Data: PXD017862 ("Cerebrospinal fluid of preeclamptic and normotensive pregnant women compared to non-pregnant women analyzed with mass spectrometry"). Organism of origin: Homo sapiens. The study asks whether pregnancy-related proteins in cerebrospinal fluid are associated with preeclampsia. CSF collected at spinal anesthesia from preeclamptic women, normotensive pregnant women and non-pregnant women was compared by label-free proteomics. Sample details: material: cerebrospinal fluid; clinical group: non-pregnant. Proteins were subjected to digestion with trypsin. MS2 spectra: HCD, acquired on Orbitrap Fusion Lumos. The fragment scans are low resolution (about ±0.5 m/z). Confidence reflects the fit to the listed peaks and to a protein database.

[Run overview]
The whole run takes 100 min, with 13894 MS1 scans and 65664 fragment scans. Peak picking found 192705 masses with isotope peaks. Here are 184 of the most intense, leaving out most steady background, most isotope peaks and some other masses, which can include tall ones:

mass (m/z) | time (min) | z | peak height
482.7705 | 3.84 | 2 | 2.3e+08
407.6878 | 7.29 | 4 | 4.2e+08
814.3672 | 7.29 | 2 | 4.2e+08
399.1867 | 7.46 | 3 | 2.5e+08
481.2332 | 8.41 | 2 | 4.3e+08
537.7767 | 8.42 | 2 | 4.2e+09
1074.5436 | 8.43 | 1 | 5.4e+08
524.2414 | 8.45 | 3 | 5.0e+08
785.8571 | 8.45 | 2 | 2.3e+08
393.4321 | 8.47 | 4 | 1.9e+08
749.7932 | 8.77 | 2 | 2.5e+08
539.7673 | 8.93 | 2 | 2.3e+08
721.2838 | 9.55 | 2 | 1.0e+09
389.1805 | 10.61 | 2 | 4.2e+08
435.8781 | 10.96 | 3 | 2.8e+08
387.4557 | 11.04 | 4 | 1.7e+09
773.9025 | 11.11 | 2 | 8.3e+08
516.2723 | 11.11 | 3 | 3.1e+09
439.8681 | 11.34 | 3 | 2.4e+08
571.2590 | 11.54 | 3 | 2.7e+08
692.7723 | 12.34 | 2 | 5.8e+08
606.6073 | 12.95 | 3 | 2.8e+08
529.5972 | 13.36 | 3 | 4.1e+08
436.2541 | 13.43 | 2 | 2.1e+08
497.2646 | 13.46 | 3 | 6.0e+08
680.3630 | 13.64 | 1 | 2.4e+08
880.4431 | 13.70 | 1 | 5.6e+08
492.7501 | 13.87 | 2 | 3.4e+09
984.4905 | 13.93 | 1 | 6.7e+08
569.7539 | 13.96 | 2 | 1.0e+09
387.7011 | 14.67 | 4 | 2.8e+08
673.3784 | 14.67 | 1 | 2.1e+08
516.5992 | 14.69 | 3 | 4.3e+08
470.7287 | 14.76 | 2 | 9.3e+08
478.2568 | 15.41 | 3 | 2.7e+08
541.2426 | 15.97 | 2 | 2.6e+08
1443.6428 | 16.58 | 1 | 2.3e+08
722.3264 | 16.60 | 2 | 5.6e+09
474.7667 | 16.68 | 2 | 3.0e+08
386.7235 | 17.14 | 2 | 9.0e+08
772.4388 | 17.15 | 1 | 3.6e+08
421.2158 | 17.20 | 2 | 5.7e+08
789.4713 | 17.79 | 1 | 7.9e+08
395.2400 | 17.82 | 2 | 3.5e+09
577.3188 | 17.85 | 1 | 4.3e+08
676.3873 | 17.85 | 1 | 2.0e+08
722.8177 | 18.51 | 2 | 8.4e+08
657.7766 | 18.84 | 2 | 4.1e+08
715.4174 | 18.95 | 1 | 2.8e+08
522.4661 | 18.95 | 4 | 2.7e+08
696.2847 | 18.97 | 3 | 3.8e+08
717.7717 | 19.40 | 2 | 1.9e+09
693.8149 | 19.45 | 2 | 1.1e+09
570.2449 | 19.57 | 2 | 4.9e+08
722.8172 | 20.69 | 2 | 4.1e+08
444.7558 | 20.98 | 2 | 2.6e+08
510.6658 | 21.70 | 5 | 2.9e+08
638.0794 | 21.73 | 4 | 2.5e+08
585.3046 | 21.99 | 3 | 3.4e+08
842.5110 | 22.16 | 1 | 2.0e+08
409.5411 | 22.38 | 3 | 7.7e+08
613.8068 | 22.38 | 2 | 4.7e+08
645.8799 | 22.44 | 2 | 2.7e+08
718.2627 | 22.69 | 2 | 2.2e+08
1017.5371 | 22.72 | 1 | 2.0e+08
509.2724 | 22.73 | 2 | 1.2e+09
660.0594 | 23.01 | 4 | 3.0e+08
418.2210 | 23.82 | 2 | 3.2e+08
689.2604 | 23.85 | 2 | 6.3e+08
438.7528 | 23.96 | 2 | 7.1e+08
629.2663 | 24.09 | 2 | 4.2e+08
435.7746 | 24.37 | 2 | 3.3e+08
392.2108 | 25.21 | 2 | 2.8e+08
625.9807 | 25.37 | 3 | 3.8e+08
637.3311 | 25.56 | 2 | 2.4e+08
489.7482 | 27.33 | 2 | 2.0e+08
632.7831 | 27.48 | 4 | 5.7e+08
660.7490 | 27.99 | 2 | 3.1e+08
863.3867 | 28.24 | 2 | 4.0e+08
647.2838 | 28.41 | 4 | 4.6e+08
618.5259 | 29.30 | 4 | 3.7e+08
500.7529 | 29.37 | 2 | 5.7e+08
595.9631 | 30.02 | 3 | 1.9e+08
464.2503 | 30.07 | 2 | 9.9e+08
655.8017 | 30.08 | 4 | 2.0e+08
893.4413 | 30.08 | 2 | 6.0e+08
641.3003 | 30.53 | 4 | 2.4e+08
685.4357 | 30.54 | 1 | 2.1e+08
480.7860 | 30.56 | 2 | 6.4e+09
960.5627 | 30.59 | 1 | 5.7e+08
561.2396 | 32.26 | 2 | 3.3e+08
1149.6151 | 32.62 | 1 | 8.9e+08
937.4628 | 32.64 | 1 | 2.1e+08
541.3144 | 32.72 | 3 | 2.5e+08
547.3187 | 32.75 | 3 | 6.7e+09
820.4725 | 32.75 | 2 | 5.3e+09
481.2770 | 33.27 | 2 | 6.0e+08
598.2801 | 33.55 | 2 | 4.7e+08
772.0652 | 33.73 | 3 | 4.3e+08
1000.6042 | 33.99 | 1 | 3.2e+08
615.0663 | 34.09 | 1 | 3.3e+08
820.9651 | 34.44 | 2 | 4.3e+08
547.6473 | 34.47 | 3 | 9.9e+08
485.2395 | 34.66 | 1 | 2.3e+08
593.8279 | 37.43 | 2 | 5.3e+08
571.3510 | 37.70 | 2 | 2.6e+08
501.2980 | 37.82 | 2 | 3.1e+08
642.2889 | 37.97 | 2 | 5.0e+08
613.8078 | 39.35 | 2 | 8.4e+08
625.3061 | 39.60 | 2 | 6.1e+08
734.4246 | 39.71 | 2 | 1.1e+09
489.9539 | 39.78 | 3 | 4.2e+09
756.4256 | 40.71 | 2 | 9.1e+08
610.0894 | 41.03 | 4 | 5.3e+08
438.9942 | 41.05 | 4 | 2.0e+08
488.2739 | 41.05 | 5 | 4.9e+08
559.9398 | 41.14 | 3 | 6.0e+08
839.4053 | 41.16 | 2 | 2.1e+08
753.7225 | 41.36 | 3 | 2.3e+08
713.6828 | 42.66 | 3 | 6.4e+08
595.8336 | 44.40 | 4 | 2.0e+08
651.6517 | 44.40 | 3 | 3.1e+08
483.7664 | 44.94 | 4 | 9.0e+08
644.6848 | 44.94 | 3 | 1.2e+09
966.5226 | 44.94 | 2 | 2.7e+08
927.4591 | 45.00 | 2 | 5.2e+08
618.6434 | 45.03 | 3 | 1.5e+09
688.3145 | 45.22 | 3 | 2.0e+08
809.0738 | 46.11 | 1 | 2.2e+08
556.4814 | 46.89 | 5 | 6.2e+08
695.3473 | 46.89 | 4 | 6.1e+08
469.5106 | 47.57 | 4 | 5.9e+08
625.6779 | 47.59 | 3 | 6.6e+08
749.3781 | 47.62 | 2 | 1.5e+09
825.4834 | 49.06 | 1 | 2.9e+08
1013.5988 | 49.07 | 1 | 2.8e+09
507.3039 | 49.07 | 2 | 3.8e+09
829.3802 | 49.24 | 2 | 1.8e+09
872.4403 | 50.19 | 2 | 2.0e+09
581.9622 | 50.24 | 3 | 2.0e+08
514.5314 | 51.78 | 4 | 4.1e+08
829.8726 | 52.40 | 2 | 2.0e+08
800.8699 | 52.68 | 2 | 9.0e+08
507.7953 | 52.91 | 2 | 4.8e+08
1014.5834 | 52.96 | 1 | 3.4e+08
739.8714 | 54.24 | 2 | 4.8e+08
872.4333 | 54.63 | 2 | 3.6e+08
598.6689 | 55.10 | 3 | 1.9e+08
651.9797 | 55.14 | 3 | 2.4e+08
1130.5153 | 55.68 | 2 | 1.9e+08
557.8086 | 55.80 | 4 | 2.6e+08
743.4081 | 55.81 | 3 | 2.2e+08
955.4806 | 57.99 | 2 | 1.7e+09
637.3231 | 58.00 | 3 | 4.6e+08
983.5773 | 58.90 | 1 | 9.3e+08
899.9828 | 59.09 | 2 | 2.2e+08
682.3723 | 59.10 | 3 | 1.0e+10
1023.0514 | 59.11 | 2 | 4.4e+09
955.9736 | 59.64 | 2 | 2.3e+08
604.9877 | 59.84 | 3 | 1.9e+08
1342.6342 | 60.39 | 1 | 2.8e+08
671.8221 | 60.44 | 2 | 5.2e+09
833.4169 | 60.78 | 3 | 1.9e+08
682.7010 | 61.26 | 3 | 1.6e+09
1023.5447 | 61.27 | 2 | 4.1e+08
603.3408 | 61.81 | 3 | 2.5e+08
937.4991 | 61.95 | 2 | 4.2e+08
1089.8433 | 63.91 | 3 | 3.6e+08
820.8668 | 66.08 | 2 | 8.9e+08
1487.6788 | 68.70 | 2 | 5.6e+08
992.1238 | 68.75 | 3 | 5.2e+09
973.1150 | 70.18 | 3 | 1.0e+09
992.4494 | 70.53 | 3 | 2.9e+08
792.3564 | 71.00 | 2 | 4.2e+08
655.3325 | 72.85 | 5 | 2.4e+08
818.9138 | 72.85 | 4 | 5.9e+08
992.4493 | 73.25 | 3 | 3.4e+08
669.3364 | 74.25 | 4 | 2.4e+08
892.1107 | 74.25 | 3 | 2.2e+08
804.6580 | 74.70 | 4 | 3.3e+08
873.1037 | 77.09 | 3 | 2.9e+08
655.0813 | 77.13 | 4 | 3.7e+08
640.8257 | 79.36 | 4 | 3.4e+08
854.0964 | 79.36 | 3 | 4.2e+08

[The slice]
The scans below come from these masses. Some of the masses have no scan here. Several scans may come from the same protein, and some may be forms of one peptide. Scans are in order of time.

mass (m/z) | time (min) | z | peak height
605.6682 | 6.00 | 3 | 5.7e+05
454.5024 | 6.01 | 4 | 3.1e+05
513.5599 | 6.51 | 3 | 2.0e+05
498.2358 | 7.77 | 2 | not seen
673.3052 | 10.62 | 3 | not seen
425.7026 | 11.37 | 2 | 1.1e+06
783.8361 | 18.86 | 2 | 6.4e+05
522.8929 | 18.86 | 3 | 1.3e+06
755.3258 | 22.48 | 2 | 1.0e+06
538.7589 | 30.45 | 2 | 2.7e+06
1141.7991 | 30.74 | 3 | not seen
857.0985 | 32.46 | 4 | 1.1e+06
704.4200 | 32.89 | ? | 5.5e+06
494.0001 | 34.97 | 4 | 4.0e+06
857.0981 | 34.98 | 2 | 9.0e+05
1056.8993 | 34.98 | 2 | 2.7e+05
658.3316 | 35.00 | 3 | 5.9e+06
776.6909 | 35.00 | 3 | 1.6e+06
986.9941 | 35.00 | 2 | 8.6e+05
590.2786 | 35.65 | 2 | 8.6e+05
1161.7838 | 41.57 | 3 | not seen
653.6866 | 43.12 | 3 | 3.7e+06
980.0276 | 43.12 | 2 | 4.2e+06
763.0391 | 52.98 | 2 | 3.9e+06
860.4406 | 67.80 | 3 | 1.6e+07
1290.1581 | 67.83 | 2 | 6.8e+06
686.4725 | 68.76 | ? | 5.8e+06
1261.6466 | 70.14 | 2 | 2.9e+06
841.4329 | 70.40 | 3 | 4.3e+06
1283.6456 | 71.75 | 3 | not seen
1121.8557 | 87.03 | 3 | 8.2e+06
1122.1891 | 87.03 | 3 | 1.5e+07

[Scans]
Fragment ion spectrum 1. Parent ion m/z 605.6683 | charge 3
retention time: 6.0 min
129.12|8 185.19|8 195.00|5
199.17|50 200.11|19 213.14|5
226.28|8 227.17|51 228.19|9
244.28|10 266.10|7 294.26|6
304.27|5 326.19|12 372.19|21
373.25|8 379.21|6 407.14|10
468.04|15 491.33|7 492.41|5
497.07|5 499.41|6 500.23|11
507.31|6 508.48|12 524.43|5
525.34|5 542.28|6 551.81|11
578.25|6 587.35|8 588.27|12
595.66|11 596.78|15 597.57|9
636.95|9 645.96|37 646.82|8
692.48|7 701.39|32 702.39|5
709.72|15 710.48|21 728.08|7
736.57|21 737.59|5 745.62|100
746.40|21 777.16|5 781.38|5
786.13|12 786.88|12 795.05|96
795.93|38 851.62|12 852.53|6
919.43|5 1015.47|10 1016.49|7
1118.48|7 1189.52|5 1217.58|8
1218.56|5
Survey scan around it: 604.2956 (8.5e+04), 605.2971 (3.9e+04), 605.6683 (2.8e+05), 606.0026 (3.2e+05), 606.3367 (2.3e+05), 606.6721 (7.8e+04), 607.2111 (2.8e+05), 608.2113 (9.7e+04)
Ions assigned:
y(3) 372.19
y(4) 500.23
y(7) 781.38
y(9) 1015.47
y(9)++ 508.48
y(10)++ 551.81
y(11) 1189.52
y(11)++ 595.66
y(12)++ 645.96
y(13)++ 709.72
y(14)++ 745.62
y(15)++ 795.05
y(16)++ 851.62
b(2) 227.17
b(3) 326.19
b(5) 525.34
y(1)-H2O 129.12
y(9)-H2O++ 499.41
y(12)-H2O++ 636.95
y(14)-H2O++ 736.57
y(15)-H2O++ 786.13
b(4)-H2O 379.21
b(5)-H2O 507.31
a(2) 199.17
Likeliest peptide: LLVAQTSSPHSGHKPQK (confident, 99%)

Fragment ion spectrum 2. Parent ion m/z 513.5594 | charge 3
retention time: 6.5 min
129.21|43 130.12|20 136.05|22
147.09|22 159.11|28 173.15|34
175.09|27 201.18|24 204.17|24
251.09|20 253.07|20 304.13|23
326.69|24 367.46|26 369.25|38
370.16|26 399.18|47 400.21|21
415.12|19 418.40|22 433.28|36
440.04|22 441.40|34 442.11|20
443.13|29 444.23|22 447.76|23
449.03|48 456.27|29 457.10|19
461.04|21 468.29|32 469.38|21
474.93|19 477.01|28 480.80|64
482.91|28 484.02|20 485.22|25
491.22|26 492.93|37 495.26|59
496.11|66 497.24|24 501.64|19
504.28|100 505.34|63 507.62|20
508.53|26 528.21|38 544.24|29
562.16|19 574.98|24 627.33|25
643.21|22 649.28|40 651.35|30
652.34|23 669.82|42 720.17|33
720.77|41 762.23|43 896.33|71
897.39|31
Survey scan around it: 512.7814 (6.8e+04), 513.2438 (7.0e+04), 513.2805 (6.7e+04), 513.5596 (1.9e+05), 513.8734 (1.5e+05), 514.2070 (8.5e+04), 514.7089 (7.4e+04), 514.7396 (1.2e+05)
Ions assigned:
y(1) 175.09
y(3) 399.18
y(5) 627.33
y(8) 896.33
y(8)++ 449.03
y(10)++ 574.98
y(12)++ 669.82
y(13)++ 720.77
y(13)+++ 480.80
b(2) 201.18
b(6) 643.21
b(9)-H2O++ 447.76
a(2) 173.15
y(4) or b(5) 528.21
prec-H2O+++ 507.62
y(8) M+1 897.39
Likeliest peptide: VTSCHDPGDVEHSR (confident, 99%)

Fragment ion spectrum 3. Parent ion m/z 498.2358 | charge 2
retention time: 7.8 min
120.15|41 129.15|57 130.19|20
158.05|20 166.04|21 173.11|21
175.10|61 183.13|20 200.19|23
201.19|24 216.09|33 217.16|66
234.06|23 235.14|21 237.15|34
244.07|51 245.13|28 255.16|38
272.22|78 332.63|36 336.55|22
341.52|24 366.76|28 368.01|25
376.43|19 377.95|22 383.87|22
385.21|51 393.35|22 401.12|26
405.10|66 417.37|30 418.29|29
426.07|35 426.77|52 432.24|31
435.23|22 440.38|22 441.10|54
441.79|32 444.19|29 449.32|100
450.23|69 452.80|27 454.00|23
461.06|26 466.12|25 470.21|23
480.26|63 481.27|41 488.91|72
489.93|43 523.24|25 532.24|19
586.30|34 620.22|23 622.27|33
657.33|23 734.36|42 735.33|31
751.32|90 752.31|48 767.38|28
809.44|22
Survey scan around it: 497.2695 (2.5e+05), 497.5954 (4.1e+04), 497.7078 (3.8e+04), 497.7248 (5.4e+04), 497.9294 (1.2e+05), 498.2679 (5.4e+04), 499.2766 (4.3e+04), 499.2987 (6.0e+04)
Ions assigned: no ion series assigned
Likeliest peptide: unidentified

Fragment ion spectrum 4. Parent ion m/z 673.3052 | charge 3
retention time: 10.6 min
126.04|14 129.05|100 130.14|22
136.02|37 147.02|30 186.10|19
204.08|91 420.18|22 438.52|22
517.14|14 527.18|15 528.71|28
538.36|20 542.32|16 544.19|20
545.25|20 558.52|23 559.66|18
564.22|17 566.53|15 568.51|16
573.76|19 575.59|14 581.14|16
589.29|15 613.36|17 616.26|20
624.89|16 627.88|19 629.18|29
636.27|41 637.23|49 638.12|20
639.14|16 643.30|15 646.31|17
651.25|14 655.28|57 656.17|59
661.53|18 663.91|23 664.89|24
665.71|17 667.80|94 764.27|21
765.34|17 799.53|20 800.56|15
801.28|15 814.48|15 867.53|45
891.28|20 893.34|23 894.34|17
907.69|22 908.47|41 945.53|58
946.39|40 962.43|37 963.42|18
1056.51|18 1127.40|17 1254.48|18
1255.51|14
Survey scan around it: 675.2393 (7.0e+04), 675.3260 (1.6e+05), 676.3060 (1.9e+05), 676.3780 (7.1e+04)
Ions assigned:
y(1) 147.02
y(2) 204.08
y(4) 420.18
y(6) 636.27
y(7) 764.27
y(8) 893.34
y(9) 1056.51
y(9)++ 528.71
y(10) 1127.40
y(10)++ 564.22
y(16)++ 867.53
y(18)++ 945.53
b(2) 186.10
b(6) 646.31
b(9) 891.28
b(10) 962.43
b(12) 1254.48
b(12)++ 627.88
y(1)-H2O 129.05
b(6)-NH3 629.18
b(5) or y(5)-H2O 517.14
Imm-Y 136.02
y(8) M+1 894.34
b(10) M+1 963.42
b(12) M+1 1255.51
Likeliest peptide: KGVCEETSGAYEKTDTDGK (confident, 99%)

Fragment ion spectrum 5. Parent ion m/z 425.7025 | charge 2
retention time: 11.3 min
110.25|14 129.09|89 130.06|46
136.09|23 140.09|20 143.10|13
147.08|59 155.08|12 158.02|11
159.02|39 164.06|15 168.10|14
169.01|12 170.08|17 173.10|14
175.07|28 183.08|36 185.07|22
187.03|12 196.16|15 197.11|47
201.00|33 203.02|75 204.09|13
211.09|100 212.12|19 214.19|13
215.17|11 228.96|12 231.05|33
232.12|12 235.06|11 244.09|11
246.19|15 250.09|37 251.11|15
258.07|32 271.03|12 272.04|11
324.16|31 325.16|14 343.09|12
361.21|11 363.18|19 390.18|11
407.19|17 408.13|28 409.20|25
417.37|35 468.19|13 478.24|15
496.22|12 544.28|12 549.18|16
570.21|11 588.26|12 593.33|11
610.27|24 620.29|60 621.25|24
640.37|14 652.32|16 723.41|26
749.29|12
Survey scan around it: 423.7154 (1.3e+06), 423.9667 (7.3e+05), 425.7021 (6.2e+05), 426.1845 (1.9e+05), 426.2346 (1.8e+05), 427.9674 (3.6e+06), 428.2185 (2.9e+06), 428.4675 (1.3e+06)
Ions assigned:
y(1) 147.08
y(2) 250.09
y(3) 363.18
y(4) 478.24
y(5) 549.18
y(6) 620.29
y(7) 749.29
b(2) 231.05
y(1)-H2O 129.09
a(2) 203.02
y(6) M+1 621.25
Likeliest peptide: TEAADLCK (confident, 99%)

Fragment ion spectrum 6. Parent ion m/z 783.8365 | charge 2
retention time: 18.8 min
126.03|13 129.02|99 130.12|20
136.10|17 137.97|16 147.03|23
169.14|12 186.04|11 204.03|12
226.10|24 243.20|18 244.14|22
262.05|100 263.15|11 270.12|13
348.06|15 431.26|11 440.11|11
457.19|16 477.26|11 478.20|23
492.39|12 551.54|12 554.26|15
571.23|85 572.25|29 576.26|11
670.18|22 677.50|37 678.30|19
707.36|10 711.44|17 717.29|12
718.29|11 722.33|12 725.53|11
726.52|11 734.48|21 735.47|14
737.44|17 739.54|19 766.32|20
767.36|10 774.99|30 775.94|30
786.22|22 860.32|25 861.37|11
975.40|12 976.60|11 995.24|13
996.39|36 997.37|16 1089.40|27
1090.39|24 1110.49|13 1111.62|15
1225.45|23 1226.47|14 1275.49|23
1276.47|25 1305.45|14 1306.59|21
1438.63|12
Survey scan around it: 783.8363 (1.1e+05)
Ions assigned:
y(2) 262.05
y(5) 571.23
y(7) 860.32
y(8) 975.40
y(9) 1089.40
y(10) 1275.49
y(11) 1438.63
b(3) 478.20
b(5) 707.36
b(7) 996.39
b(10) 1305.45
y(2)-H2O 244.14
y(4)-NH3 457.19
y(5)-NH3 554.26
prec-H2O++ 774.99
Imm-Y 136.10
y(5) M+1 572.25
y(7) M+1 861.37
b(7) M+1 997.37
Likeliest peptide: KYWNDC(+57.02)EPPDSR (confident, 99%)

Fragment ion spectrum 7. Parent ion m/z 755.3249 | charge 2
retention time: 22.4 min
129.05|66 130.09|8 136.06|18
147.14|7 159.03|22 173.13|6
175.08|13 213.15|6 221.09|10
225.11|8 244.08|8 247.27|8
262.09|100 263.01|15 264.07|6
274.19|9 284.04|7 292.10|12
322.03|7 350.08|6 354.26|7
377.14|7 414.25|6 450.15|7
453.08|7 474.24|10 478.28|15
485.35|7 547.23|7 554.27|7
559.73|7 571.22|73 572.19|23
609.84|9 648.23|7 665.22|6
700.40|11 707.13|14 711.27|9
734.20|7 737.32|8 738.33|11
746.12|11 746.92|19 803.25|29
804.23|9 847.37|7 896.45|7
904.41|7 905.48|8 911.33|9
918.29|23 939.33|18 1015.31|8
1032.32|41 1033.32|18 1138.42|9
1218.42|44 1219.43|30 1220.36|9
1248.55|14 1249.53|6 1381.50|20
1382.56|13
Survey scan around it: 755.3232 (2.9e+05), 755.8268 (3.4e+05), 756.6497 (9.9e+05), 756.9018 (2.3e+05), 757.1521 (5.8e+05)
Relative to scan 6, the neutral mass is about 57.02 Da lighter. The peaks in common include scan 6's b(3), b(5), y(2) and y(5). Moved by the same mass: scan 6's b(7) to 939.33, b(10) to 1248.55, y(7) to 803.25, y(8) to 918.29, y(9) to 1032.32.
Ions assigned:
y(1) 175.08
y(2) 262.09
y(3) 377.14
y(4) 474.24
y(5) 571.22
y(6) 700.40
y(7) 803.25
y(8) 918.29
y(9) 1032.32
y(10) 1218.42
y(10)++ 609.84
y(11) 1381.50
b(2) 292.10
b(3) 478.28
b(5) 707.13
b(7) 939.33
b(10) 1248.55
y(2)-H2O 244.08
y(5)-NH3 554.27
y(9)-NH3 1015.31
b(2)-H2O 274.19
a(3) 450.15
a(7) 911.33
prec-H2O++ 746.12
Imm-Y 136.06
Imm-W 159.03
y(5) M+1 572.19
y(7) M+1 804.23
y(9) M+1 1033.32
y(10) M+1 1219.43
b(10) M+1 1249.53
y(11) M+1 1382.56
Likeliest peptide: KYWNDCEPPDSR (confident, 99%)

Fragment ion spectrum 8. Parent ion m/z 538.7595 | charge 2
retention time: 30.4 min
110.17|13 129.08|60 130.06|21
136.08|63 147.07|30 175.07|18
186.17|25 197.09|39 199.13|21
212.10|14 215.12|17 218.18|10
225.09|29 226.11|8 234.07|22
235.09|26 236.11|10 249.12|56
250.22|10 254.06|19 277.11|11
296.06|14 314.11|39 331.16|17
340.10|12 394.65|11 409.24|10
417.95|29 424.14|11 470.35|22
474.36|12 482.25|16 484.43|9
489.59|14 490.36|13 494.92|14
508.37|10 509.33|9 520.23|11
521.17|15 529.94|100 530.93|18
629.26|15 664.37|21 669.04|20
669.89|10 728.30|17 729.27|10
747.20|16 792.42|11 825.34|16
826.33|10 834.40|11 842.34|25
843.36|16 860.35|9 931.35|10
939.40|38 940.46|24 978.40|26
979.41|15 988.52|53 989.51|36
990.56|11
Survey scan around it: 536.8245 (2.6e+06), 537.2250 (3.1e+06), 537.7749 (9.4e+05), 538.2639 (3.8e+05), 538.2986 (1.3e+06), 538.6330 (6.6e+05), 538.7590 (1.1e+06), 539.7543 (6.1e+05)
Ions assigned:
y(1) 175.07
y(4) 482.25
y(5) 629.26
y(6) 728.30
y(7) 842.34
y(8) 939.40
y(8)++ 470.35
b(2) 235.09
y(7)-NH3 825.34
b(3)-H2O 331.16
prec-H2O++ 529.94
y(6) M+1 729.27
y(7)-NH3 M+1 826.33
y(7) M+1 843.36
y(8) M+1 940.46
Likeliest peptide: HPNVFGFCR (confident, 99%)

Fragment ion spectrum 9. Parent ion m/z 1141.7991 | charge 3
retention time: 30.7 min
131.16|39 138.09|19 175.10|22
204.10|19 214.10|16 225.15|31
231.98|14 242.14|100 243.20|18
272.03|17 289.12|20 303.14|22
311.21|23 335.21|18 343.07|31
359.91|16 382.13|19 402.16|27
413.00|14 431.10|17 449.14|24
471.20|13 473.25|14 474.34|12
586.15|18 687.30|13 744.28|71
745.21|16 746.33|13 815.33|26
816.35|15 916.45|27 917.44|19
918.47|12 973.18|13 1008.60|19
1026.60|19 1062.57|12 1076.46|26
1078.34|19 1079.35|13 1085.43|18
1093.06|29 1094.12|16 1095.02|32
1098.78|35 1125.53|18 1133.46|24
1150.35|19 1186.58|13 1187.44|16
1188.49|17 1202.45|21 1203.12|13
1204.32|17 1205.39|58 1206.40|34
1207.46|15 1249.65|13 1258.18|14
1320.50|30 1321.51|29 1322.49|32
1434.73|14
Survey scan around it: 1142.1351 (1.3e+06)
Ions assigned:
y(1) 175.10
y(2) 335.21
y(3) 449.14
y(4) 586.15
y(5) 687.30
y(6) 744.28
y(7) 815.33
y(8) 916.45
y(9) 1076.46
y(10) 1205.39
y(11) 1320.50
y(20)++ 1202.45
b(2) 242.14
b(3) 402.16
b(4) 473.25
y(3)-H2O 431.10
y(10)-H2O 1187.44
a(2) 214.10
b(2)-NH3 or y(3)++ 225.15
y(6) M+1 745.21
y(7) M+1 816.35
y(8) M+1 917.44
y(10) M+1 1206.40
y(11) M+1 1321.51
Likeliest peptide: IQC(+57.02)AAGYEQSEHNVC(+57.02)QDIDEC(+57.02)TAGTHNC(+57.02)R (confident, 99%)

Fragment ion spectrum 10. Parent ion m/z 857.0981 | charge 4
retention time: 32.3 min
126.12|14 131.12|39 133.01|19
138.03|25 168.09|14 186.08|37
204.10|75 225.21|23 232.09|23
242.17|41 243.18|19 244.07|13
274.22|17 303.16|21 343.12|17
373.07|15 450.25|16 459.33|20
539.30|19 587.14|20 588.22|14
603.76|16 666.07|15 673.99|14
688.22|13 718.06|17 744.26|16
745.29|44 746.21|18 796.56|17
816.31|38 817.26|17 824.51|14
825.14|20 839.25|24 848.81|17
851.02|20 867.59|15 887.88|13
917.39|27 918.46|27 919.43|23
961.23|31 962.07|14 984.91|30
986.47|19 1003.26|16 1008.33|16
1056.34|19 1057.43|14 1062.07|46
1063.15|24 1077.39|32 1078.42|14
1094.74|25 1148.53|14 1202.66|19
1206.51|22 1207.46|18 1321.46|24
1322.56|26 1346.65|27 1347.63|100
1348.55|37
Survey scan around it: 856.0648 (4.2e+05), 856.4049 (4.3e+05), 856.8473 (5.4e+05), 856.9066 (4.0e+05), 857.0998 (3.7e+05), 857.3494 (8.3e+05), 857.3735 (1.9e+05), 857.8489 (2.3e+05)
Ions assigned:
y(2)++ 168.09
y(3) 450.25
y(4) 587.14
y(5) 688.22
y(6) 745.29
y(7) 816.31
y(8) 917.39
y(8)++ 459.33
y(9) 1077.39
y(9)++ 539.30
y(10) 1206.51
y(10)++ 603.76
y(11) 1321.46
y(12)++ 718.06
y(14)++ 839.25
y(18)++ 1094.74
y(20)++ 1202.66
y(22)+++ 887.88
y(24)+++ 961.23
y(25)+++ 984.91
y(27)+++ 1062.07
b(2) 242.17
y(6) M+1 746.21
y(7) M+1 817.26
y(9) M+1 1078.42
y(10) M+1 1207.46
Likeliest peptide: IQC(+57.02)AAGYEQSEHNVC(+57.02)QDIDEC(+57.02)TAGTHN(+0.98)C(+57.02)R picked at isotope +1 (probable, 85%)

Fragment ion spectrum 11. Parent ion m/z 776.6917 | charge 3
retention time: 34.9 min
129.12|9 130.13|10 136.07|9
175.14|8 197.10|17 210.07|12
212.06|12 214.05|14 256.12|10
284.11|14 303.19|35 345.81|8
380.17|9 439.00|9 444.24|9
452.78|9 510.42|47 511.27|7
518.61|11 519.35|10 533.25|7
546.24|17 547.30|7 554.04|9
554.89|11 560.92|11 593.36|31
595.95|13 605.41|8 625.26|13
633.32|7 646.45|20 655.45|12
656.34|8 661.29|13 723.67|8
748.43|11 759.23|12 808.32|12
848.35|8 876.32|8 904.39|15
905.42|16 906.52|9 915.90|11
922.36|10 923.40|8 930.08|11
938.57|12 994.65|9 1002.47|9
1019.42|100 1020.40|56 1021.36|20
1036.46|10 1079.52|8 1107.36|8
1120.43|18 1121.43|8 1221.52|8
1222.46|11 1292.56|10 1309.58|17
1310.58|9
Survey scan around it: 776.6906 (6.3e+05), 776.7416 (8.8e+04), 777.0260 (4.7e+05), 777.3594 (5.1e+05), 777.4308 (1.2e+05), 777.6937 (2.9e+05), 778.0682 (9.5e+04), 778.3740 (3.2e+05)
Ions assigned:
y(1) 175.14
y(2) 303.19
y(4) 546.24
y(5) 661.29
y(6) 808.32
y(7) 922.36
y(8) 1019.42
y(8)++ 510.42
y(9) 1120.43
y(9)++ 560.92
y(10) 1221.52
y(11) 1292.56
b(2) 214.05
b(6) 593.36
b(7)++ 345.81
b(8) 876.32
b(9) 1036.46
b(10) 1107.36
b(12) 1309.58
b(12)++ 655.45
y(7)-H2O 904.39
b(2)-NH3 197.10
b(11)-H2O++ 595.95
y(4) M+1 547.30
y(8) M+1 1020.40
y(9) M+1 1121.43
b(12) M+1 1310.58
Likeliest peptide: GRPGPQPWC(+57.02)ATTPNFDQDQR (confident, 99%)

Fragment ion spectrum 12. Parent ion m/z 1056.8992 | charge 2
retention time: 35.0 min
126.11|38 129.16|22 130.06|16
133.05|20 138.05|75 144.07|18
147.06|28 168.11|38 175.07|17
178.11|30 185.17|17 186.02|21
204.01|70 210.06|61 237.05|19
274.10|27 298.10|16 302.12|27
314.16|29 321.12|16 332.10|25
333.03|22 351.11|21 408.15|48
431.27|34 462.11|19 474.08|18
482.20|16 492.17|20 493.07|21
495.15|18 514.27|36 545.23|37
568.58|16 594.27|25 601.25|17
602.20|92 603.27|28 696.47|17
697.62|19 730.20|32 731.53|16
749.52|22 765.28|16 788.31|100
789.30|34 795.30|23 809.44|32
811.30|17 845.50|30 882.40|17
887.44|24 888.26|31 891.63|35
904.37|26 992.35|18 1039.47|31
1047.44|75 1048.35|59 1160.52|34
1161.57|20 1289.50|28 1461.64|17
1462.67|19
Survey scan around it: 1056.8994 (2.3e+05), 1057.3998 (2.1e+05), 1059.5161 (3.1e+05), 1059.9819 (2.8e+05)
Ions assigned:
y(1) 147.06
y(3) 408.15
y(4) 545.23
y(5) 602.20
y(6) 788.31
y(7) 887.44
y(8) 1047.44
y(9) 1160.52
y(10) 1289.50
y(12) 1461.64
y(12)++ 731.53
y(13)++ 811.30
y(14)++ 891.63
b(3) 332.10
b(4) 492.17
y(1)-H2O 129.16
y(14)-H2O++ 882.40
b(2)-H2O 185.17
b(2)-NH3 186.02
b(3)-H2O 314.16
b(4)-H2O 474.08
a(2) 175.07
y(5) M+1 603.27
y(6) M+1 789.30
y(9) M+1 1161.57
y(12) M+1 1462.67
Likeliest peptide: DSEC(+57.02)C(+57.02)GDQ(+0.98)LC(+57.02)VWGHC(+57.02)TK (probable, 95%)

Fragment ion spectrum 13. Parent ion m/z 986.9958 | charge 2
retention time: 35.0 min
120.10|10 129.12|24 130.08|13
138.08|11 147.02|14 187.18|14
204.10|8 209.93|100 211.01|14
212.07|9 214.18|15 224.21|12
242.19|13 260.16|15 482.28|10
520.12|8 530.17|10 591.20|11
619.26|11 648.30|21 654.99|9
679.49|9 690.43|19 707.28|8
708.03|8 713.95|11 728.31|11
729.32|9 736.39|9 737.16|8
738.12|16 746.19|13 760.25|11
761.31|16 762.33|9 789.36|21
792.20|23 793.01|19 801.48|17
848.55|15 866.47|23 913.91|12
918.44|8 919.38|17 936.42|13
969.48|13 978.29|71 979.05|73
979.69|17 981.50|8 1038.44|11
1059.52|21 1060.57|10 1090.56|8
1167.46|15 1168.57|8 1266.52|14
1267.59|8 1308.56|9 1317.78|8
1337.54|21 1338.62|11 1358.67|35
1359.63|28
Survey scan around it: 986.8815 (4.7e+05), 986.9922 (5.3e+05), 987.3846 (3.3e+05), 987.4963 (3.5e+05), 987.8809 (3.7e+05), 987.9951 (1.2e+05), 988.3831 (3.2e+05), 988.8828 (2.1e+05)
Ions assigned:
y(1) 147.02
y(2) 260.16
y(5) 648.30
y(8) 981.50
y(9) 1038.44
y(9)++ 520.12
y(10) 1167.46
y(11) 1266.52
y(12) 1337.54
b(6) 707.28
y(1)-H2O 129.12
b(5)-NH3 619.26
b(7)-NH3 789.36
b(8)-NH3 918.44
b(12)-NH3 1308.56
a(2) 214.18
b(2) or y(2)-H2O 242.19
b(4)-NH3 or y(8)-H2O++ 482.28
y(7) or y(15)++ 866.47
b(16)++ or y(16)-H2O++ 913.91
prec-H2O++ 978.29
Imm-F 120.10
y(10) M+1 1168.57
y(11) M+1 1267.59
y(12) M+1 1338.62
Likeliest peptide: QLKEHAVEGDCDFQLLK (confident, 99%)

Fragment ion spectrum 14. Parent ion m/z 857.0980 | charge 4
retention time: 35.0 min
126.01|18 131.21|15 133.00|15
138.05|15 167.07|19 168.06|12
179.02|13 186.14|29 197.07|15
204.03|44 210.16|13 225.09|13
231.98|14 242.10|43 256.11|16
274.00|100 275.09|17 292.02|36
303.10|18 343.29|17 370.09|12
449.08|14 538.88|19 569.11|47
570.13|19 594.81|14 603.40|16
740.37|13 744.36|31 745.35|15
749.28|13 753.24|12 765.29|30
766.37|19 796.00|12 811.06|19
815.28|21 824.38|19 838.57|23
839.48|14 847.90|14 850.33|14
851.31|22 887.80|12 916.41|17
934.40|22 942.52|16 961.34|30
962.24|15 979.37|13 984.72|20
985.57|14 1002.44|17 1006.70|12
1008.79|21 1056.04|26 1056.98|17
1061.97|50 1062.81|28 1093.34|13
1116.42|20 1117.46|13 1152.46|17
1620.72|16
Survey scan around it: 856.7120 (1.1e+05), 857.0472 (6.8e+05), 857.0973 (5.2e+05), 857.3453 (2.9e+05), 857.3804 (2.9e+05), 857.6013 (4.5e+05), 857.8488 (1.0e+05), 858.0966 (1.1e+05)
Ions assigned:
y(3) 449.08
y(6) 744.36
y(7) 815.28
y(8) 916.41
y(9)++ 538.88
y(10)++ 603.40
y(22)+++ 887.80
y(24)+++ 961.34
y(27)+++ 1061.97
b(2) 242.10
y(4)-NH3 569.11
b(2)-NH3 or y(3)++ 225.09
y(4)-NH3 M+1 570.13
Likeliest peptide: IQC(+57.02)AAGYEQSEHN(+0.98)VC(+57.02)QDIDEC(+57.02)TAGTHNC(+57.02)R picked at isotope +1 (probable, 85%)

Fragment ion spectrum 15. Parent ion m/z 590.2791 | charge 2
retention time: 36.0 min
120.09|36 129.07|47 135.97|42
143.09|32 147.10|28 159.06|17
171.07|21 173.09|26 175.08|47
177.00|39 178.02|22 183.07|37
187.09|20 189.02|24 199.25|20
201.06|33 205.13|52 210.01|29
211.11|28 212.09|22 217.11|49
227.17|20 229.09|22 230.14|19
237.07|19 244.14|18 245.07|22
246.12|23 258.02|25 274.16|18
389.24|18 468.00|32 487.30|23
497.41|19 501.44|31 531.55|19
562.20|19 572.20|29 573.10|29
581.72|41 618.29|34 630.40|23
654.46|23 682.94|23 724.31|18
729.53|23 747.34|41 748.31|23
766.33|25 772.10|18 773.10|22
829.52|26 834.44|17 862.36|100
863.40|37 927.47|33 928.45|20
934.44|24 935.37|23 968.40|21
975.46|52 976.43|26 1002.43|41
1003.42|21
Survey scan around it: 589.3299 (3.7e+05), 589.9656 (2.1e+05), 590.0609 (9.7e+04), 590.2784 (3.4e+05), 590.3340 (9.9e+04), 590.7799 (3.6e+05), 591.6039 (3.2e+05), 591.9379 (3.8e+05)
Ions assigned:
y(1) 175.08
y(2) 274.16
y(4) 487.30
y(5) 618.29
y(6) 747.34
y(7) 862.36
y(8) 975.46
b(2) 205.13
b(5) 562.20
b(2)-H2O 187.09
a(2) 177.00
prec-H2O++ 581.72
y(6) M+1 748.31
y(7) M+1 863.40
y(8) M+1 976.43
Likeliest peptide: TCLDEMNVVR (confident, 99%)

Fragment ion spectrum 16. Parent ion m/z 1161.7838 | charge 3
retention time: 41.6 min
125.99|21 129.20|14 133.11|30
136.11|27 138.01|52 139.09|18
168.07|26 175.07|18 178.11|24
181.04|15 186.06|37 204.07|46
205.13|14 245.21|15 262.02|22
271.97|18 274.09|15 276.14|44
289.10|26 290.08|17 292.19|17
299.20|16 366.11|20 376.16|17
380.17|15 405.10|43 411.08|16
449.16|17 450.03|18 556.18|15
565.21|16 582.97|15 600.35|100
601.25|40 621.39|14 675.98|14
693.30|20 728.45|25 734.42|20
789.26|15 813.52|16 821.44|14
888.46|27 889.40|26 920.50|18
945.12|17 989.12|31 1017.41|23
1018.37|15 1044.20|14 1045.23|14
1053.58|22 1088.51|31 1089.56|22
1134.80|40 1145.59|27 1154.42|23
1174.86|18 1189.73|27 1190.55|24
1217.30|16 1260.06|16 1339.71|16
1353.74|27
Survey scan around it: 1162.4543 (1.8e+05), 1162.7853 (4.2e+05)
Ions assigned:
y(1) 175.07
y(2) 276.14
y(7) 889.40
y(10) 1190.55
y(11) 1353.74
y(16)++ 989.12
y(18)++ 1134.80
y(21)++ 1339.71
b(2) 289.10
b(3) 449.16
b(5) 693.30
b(6)-NH3 789.26
a(1) 133.11
Imm-Y 136.11
Likeliest peptide: C(+57.02)QC(+57.02)DELC(+57.02)SYYQSC(+57.02)C(+57.02)TDYTAEC(+57.02)KPQ(+0.98)VTR (possible, 45%) / C(+57.02)QC(+57.02)DELC(+57.02)SYYQ(+0.98)SC(+57.02)C(+57.02)TDYTAEC(+57.02)KPQVTR (possible, 40%)
The fragments leave the site open.

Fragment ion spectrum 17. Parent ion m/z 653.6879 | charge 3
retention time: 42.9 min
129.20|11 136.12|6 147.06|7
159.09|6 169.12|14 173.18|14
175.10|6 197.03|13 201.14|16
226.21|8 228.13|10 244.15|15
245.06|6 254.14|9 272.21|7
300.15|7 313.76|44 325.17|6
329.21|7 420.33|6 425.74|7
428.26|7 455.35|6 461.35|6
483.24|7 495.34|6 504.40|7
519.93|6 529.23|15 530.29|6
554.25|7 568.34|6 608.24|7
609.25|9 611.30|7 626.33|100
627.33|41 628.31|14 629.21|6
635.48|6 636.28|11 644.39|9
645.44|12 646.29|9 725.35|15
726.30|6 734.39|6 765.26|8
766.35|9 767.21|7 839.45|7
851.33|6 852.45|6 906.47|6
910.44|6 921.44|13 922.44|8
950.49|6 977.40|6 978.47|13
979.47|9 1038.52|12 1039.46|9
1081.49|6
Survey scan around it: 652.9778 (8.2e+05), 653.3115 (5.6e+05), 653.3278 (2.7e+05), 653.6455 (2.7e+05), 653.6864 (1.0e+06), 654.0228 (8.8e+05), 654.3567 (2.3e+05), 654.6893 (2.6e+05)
Ions assigned:
y(1) 175.10
y(3) 329.21
y(5) 529.23
y(6) 626.33
y(6)++ 313.76
y(7) 725.35
y(9) 921.44
y(9)++ 461.35
y(10) 978.47
y(17)++ 766.35
b(2) 201.14
b(3) 300.15
b(4) 428.26
b(9) 839.45
b(10) 910.44
b(12) 1038.52
b(12)++ 519.93
b(13)++ 568.34
y(6)-H2O 608.24
y(6)-NH3 609.25
a(2) 173.18
a(3) 272.21
y(5) M+1 530.29
y(6) M+1 627.33
y(7) M+1 726.30
y(9) M+1 922.44
y(10) M+1 979.47
b(12) M+1 1039.46
Likeliest peptide: TVVQPSVGAAAGPVVPPCPGR (confident, 99%)

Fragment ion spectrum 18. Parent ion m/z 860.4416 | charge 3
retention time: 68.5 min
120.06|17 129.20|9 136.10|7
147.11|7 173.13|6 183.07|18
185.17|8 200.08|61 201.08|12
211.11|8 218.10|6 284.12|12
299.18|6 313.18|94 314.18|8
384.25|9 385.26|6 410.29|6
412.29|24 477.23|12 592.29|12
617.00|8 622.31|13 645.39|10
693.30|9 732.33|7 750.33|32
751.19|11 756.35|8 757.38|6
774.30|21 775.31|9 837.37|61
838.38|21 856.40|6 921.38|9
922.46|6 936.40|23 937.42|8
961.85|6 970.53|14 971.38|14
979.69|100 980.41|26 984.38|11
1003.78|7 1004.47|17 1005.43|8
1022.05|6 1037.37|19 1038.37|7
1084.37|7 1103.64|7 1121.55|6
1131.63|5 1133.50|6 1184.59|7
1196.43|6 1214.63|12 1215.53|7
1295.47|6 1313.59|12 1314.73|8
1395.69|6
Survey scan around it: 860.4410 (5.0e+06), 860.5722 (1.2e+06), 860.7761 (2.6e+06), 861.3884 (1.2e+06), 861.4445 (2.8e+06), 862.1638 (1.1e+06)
Ions assigned:
y(1) 147.11
y(2) 218.10
y(4) 477.23
y(5) 592.29
y(6) 693.30
y(7) 750.33
y(8) 837.37
y(9) 936.40
y(10) 1037.37
y(11) 1184.59
y(12) 1313.59
y(18)++ 979.69
y(20)++ 1084.37
b(2) 200.08
b(3) 313.18
b(4) 412.29
b(6) 622.31
b(10) 1004.47
b(13) 1395.69
y(3)-H2O 299.18
y(7)-H2O 732.33
y(18)-H2O++ 970.53
b(2)-NH3 183.07
a(4) 384.25
Imm-F 120.06
Imm-Y 136.10
y(7) M+1 751.19
y(8) M+1 838.38
y(9) M+1 937.42
b(10) M+1 1005.43
y(10) M+1 1038.37
y(12) M+1 1314.73
Likeliest peptide: AQLVPLPPSTYVEFTVSGTDC(+57.02)VAK (confident, 99%)

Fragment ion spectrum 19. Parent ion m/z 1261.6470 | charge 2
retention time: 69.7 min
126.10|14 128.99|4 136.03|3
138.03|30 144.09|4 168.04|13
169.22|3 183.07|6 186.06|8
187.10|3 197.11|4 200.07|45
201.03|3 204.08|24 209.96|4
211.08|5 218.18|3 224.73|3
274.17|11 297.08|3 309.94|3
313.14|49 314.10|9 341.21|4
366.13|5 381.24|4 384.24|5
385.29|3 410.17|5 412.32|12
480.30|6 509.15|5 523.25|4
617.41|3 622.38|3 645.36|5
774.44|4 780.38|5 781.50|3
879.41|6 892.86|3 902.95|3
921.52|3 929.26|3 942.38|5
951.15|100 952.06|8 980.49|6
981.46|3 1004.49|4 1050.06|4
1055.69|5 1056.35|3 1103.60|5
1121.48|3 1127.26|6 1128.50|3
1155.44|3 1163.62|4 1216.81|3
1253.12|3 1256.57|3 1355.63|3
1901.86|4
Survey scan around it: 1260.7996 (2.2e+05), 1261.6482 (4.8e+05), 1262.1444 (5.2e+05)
Compared with scan 18, this peptide measures about 57.02 Da lighter. Shared peaks include that scan's b(2), b(3), b(4), b(6), b(10) and y(2). Shifted by that mass, divided by the ion's charge: scan 18's y(8) to 780.38, y(9) to 879.41, y(10) to 980.49, y(12) to 1256.57, y(18)++ to 951.15.
Ions assigned:
y(2) 218.18
y(8) 780.38
y(9) 879.41
y(10) 980.49
y(12) 1256.57
y(13) 1355.63
y(18)++ 951.15
b(2) 200.07
b(3) 313.14
b(4) 412.32
b(5) 509.15
b(6) 622.38
b(10) 1004.49
y(1)-H2O 128.99
b(2)-NH3 183.07
a(4) 384.24
Imm-Y 136.03
y(8) M+1 781.50
y(10) M+1 981.46
Likeliest peptide: AQLVPLPPSTYVEFTVSGTDCVAK (confident, 99%)

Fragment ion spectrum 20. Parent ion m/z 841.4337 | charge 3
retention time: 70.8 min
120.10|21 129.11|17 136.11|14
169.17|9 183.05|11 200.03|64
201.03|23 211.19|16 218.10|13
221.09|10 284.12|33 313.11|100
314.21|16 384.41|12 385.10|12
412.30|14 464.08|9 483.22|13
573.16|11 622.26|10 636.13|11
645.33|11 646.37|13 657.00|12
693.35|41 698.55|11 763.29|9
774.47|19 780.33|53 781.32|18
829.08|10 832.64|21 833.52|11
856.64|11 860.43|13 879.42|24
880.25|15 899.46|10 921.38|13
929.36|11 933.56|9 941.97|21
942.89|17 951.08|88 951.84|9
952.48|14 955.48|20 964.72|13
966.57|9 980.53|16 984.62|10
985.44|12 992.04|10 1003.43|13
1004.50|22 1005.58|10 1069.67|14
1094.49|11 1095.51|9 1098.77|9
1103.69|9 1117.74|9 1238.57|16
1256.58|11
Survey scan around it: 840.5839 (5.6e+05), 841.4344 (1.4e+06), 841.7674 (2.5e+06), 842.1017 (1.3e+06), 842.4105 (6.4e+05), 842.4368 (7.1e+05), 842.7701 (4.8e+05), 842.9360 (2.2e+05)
Same neutral mass as scan 19, at another charge. The peaks in common include that scan's b(6), b(10), y(2), y(8), y(9), y(10), y(12) and y(18)++.
Ions assigned:
y(2) 218.10
y(6) 636.13
y(7) 693.35
y(8) 780.33
y(9) 879.42
y(10) 980.53
y(12) 1256.58
y(18)++ 951.08
b(2) 200.03
b(3) 313.11
b(4) 412.30
b(6) 622.26
b(10) 1004.50
b(13)++ 698.55
b(21)++ 1103.69
y(1)-H2O 129.11
b(2)-NH3 183.05
Imm-F 120.10
Imm-Y 136.11
y(8) M+1 781.32
y(9) M+1 880.25
b(10) M+1 1005.58
Likeliest peptide: AQLVPLPPSTYVEFTVSGTDCVAK (confident, 99%)

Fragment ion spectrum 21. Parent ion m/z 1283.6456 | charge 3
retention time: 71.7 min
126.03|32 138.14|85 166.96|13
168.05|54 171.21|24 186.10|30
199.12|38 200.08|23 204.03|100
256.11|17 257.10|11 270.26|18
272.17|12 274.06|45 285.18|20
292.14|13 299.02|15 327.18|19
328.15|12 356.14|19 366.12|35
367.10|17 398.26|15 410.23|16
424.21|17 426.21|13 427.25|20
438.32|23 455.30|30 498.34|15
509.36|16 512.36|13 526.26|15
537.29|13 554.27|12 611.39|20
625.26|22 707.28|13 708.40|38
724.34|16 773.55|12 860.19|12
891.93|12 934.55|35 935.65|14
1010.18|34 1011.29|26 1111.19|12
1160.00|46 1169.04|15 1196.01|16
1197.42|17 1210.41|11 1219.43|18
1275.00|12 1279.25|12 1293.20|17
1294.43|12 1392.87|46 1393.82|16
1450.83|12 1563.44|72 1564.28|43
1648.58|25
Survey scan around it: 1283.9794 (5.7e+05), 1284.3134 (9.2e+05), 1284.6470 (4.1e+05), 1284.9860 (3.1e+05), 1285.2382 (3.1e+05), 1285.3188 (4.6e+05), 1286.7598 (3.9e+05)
Ions assigned:
y(2) 272.17
y(4) 498.34
y(5) 611.39
y(6) 708.40
y(8) 934.55
y(18)++ 1010.18
y(21)++ 1169.04
y(22)++ 1219.43
y(25)++ 1392.87
y(28)++ 1563.44
y(30)++ 1648.58
b(2) 199.12
b(3) 270.26
b(4) 398.26
b(5) 455.30
b(6) 554.27
b(8) 724.34
b(6)-NH3 537.29
a(2) 171.21
a(5) 427.25
y(8) M+1 935.65
Likeliest peptide: VVAQGVGIPEDSIFTMADRGECVPGEQEPEPILIPR (probable, 90%)

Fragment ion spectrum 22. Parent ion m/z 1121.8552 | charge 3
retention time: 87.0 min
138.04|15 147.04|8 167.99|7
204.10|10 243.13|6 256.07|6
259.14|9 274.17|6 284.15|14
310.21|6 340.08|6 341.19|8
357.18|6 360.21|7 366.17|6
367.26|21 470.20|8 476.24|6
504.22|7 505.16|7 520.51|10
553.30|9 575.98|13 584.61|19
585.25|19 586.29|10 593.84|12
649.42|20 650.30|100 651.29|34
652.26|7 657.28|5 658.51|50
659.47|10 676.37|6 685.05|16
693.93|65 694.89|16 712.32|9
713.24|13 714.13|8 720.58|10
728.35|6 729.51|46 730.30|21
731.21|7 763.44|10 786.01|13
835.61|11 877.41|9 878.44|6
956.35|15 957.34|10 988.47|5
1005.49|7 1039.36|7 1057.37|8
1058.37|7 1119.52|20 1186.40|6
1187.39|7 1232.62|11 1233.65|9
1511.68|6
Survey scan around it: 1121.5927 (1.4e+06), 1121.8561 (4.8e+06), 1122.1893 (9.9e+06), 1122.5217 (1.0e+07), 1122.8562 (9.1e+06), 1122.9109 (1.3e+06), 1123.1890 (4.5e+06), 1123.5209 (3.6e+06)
Ions assigned:
y(1) 147.04
y(2) 310.21
y(3) 367.26
y(4) 553.30
y(5) 650.30
y(6) 763.44
y(7) 877.41
y(8) 1005.49
y(9) 1119.52
y(10) 1232.62
b(3) 340.08
b(8) 956.35
b(9) 1057.37
b(10) 1186.40
b(10)++ 593.84
b(11)++ 658.51
b(12)++ 693.93
b(13)++ 729.51
b(14)++ 786.01
b(15)++ 835.61
y(8)-NH3 988.47
b(6)-H2O 712.32
b(6)-NH3 713.24
b(9)-H2O 1039.36
y(5) M+1 651.29
y(7) M+1 878.44
b(8) M+1 957.34
b(9) M+1 1058.37
y(10) M+1 1233.65
Likeliest peptide: QPNC(+57.02)DDPETEEAALVAIDYINQNLPWGYK (confident, 98%)

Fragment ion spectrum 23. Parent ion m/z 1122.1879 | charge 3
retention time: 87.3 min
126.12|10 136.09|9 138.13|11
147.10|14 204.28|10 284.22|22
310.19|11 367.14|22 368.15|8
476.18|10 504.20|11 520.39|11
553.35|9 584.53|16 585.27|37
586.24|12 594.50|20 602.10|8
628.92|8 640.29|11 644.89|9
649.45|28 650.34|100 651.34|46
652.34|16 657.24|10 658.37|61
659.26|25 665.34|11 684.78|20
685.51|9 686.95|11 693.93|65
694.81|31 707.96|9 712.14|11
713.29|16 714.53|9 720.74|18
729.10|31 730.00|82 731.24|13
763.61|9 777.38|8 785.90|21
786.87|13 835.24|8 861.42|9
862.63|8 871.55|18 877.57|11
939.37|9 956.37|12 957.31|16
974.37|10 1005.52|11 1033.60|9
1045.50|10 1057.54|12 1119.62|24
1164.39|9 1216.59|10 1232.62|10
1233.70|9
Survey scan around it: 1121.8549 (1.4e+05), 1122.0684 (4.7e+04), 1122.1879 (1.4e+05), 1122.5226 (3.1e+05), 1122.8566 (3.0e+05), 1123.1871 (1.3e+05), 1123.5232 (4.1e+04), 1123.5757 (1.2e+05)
Ions assigned:
y(1) 147.10
y(2) 310.19
y(3) 367.14
y(4) 553.35
y(5) 650.34
y(7) 877.57
y(8) 1005.52
y(9) 1119.62
y(10) 1232.62
b(8) 956.37
b(11)++ 658.37
b(12)++ 693.93
b(14)++ 785.90
b(19)-H2O++ or b(9) 1057.54
Imm-Y 136.09
y(5) M+1 651.34
y(10) M+1 1233.70
Likeliest peptide: QPNC(+57.02)DDPETEEAALVAIDYINQNLPWGYK picked at isotope +1 (probable, 90%)

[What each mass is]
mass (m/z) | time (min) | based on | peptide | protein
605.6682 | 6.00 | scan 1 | LLVAQTSSPHSGHKPQK | CDH4
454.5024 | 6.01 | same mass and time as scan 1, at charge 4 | LLVAQTSSPHSGHKPQK | CDH4
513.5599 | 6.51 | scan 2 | VTSCHDPGDVEHSR | SEZ6
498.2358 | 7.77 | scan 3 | unassigned | -
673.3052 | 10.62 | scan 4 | KGVCEETSGAYEKTDTDGK | AMBP
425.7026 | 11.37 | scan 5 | TEAADLCK | CD44
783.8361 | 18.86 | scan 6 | KYWNDC(+57.02)EPPDSR | HRG
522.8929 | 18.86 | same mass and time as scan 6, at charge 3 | KYWNDC(+57.02)EPPDSR | HRG
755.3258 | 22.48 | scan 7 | KYWNDCEPPDSR | HRG
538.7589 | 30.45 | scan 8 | HPNVFGFCR | HRG
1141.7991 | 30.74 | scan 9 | IQC(+57.02)AAGYEQSEHNVC(+57.02)QDIDEC(+57.02)TAGTHNC(+57.02)R | EFEMP1
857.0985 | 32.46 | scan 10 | IQC(+57.02)AAGYEQSEHNVC(+57.02)QDIDEC(+57.02)TAGTHN(+0.98)C(+57.02)R picked at isotope +1 | EFEMP1
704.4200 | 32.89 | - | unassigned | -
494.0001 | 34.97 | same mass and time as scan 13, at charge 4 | QLKEHAVEGDCDFQLLK | AHSG
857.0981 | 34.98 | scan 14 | IQC(+57.02)AAGYEQSEHN(+0.98)VC(+57.02)QDIDEC(+57.02)TAGTHNC(+57.02)R picked at isotope +1 | EFEMP1
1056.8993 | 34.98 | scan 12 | DSEC(+57.02)C(+57.02)GDQ(+0.98)LC(+57.02)VWGHC(+57.02)TK | DKK3
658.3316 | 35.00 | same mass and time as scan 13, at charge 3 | QLKEHAVEGDCDFQLLK | AHSG
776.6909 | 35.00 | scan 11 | GRPGPQPWC(+57.02)ATTPNFDQDQR | F12
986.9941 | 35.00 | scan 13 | QLKEHAVEGDCDFQLLK | AHSG
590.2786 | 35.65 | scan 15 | TCLDEMNVVR | NELL2
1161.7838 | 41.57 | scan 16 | C(+57.02)QC(+57.02)DELC(+57.02)SYYQSC(+57.02)C(+57.02)TDYTAEC(+57.02)KPQ(+0.98)VTR (site uncertain) | VTN
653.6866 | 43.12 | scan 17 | TVVQPSVGAAAGPVVPPCPGR | AHSG
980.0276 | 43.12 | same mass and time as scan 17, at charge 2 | TVVQPSVGAAAGPVVPPCPGR | AHSG
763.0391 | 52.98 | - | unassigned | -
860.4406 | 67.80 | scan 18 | AQLVPLPPSTYVEFTVSGTDC(+57.02)VAK | AHSG
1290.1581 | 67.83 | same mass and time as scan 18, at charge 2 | AQLVPLPPSTYVEFTVSGTDC(+57.02)VAK | AHSG
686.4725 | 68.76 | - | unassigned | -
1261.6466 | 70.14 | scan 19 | AQLVPLPPSTYVEFTVSGTDCVAK | AHSG
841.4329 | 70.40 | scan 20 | AQLVPLPPSTYVEFTVSGTDCVAK | AHSG
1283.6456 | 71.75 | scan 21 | VVAQGVGIPEDSIFTMADRGECVPGEQEPEPILIPR | AMBP
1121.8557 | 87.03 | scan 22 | QPNC(+57.02)DDPETEEAALVAIDYINQNLPWGYK | AHSG
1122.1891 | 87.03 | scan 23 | QPNC(+57.02)DDPETEEAALVAIDYINQNLPWGYK picked at isotope +1 | AHSG

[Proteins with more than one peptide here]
- Scans 4 and 21: 2 peptides of Protein AMBP (AMBP, P02760). These scans cover residues 88-106 and 167-202 of its 352 residues.
- Scans 6, 7 and 8: 2 peptides of Histidine-rich glycoprotein (HRG, P04196). These scans cover residues 84-95 and 211-219 of its 525 residues.
- Scans 13, 17, 18, 19, 20, 22 and 23: 4 peptides of Alpha-2-HS-glycoprotein (AHSG, P02765). These scans cover residues 29-57, 104-120, 188-211 and 341-361 of its 367 residues.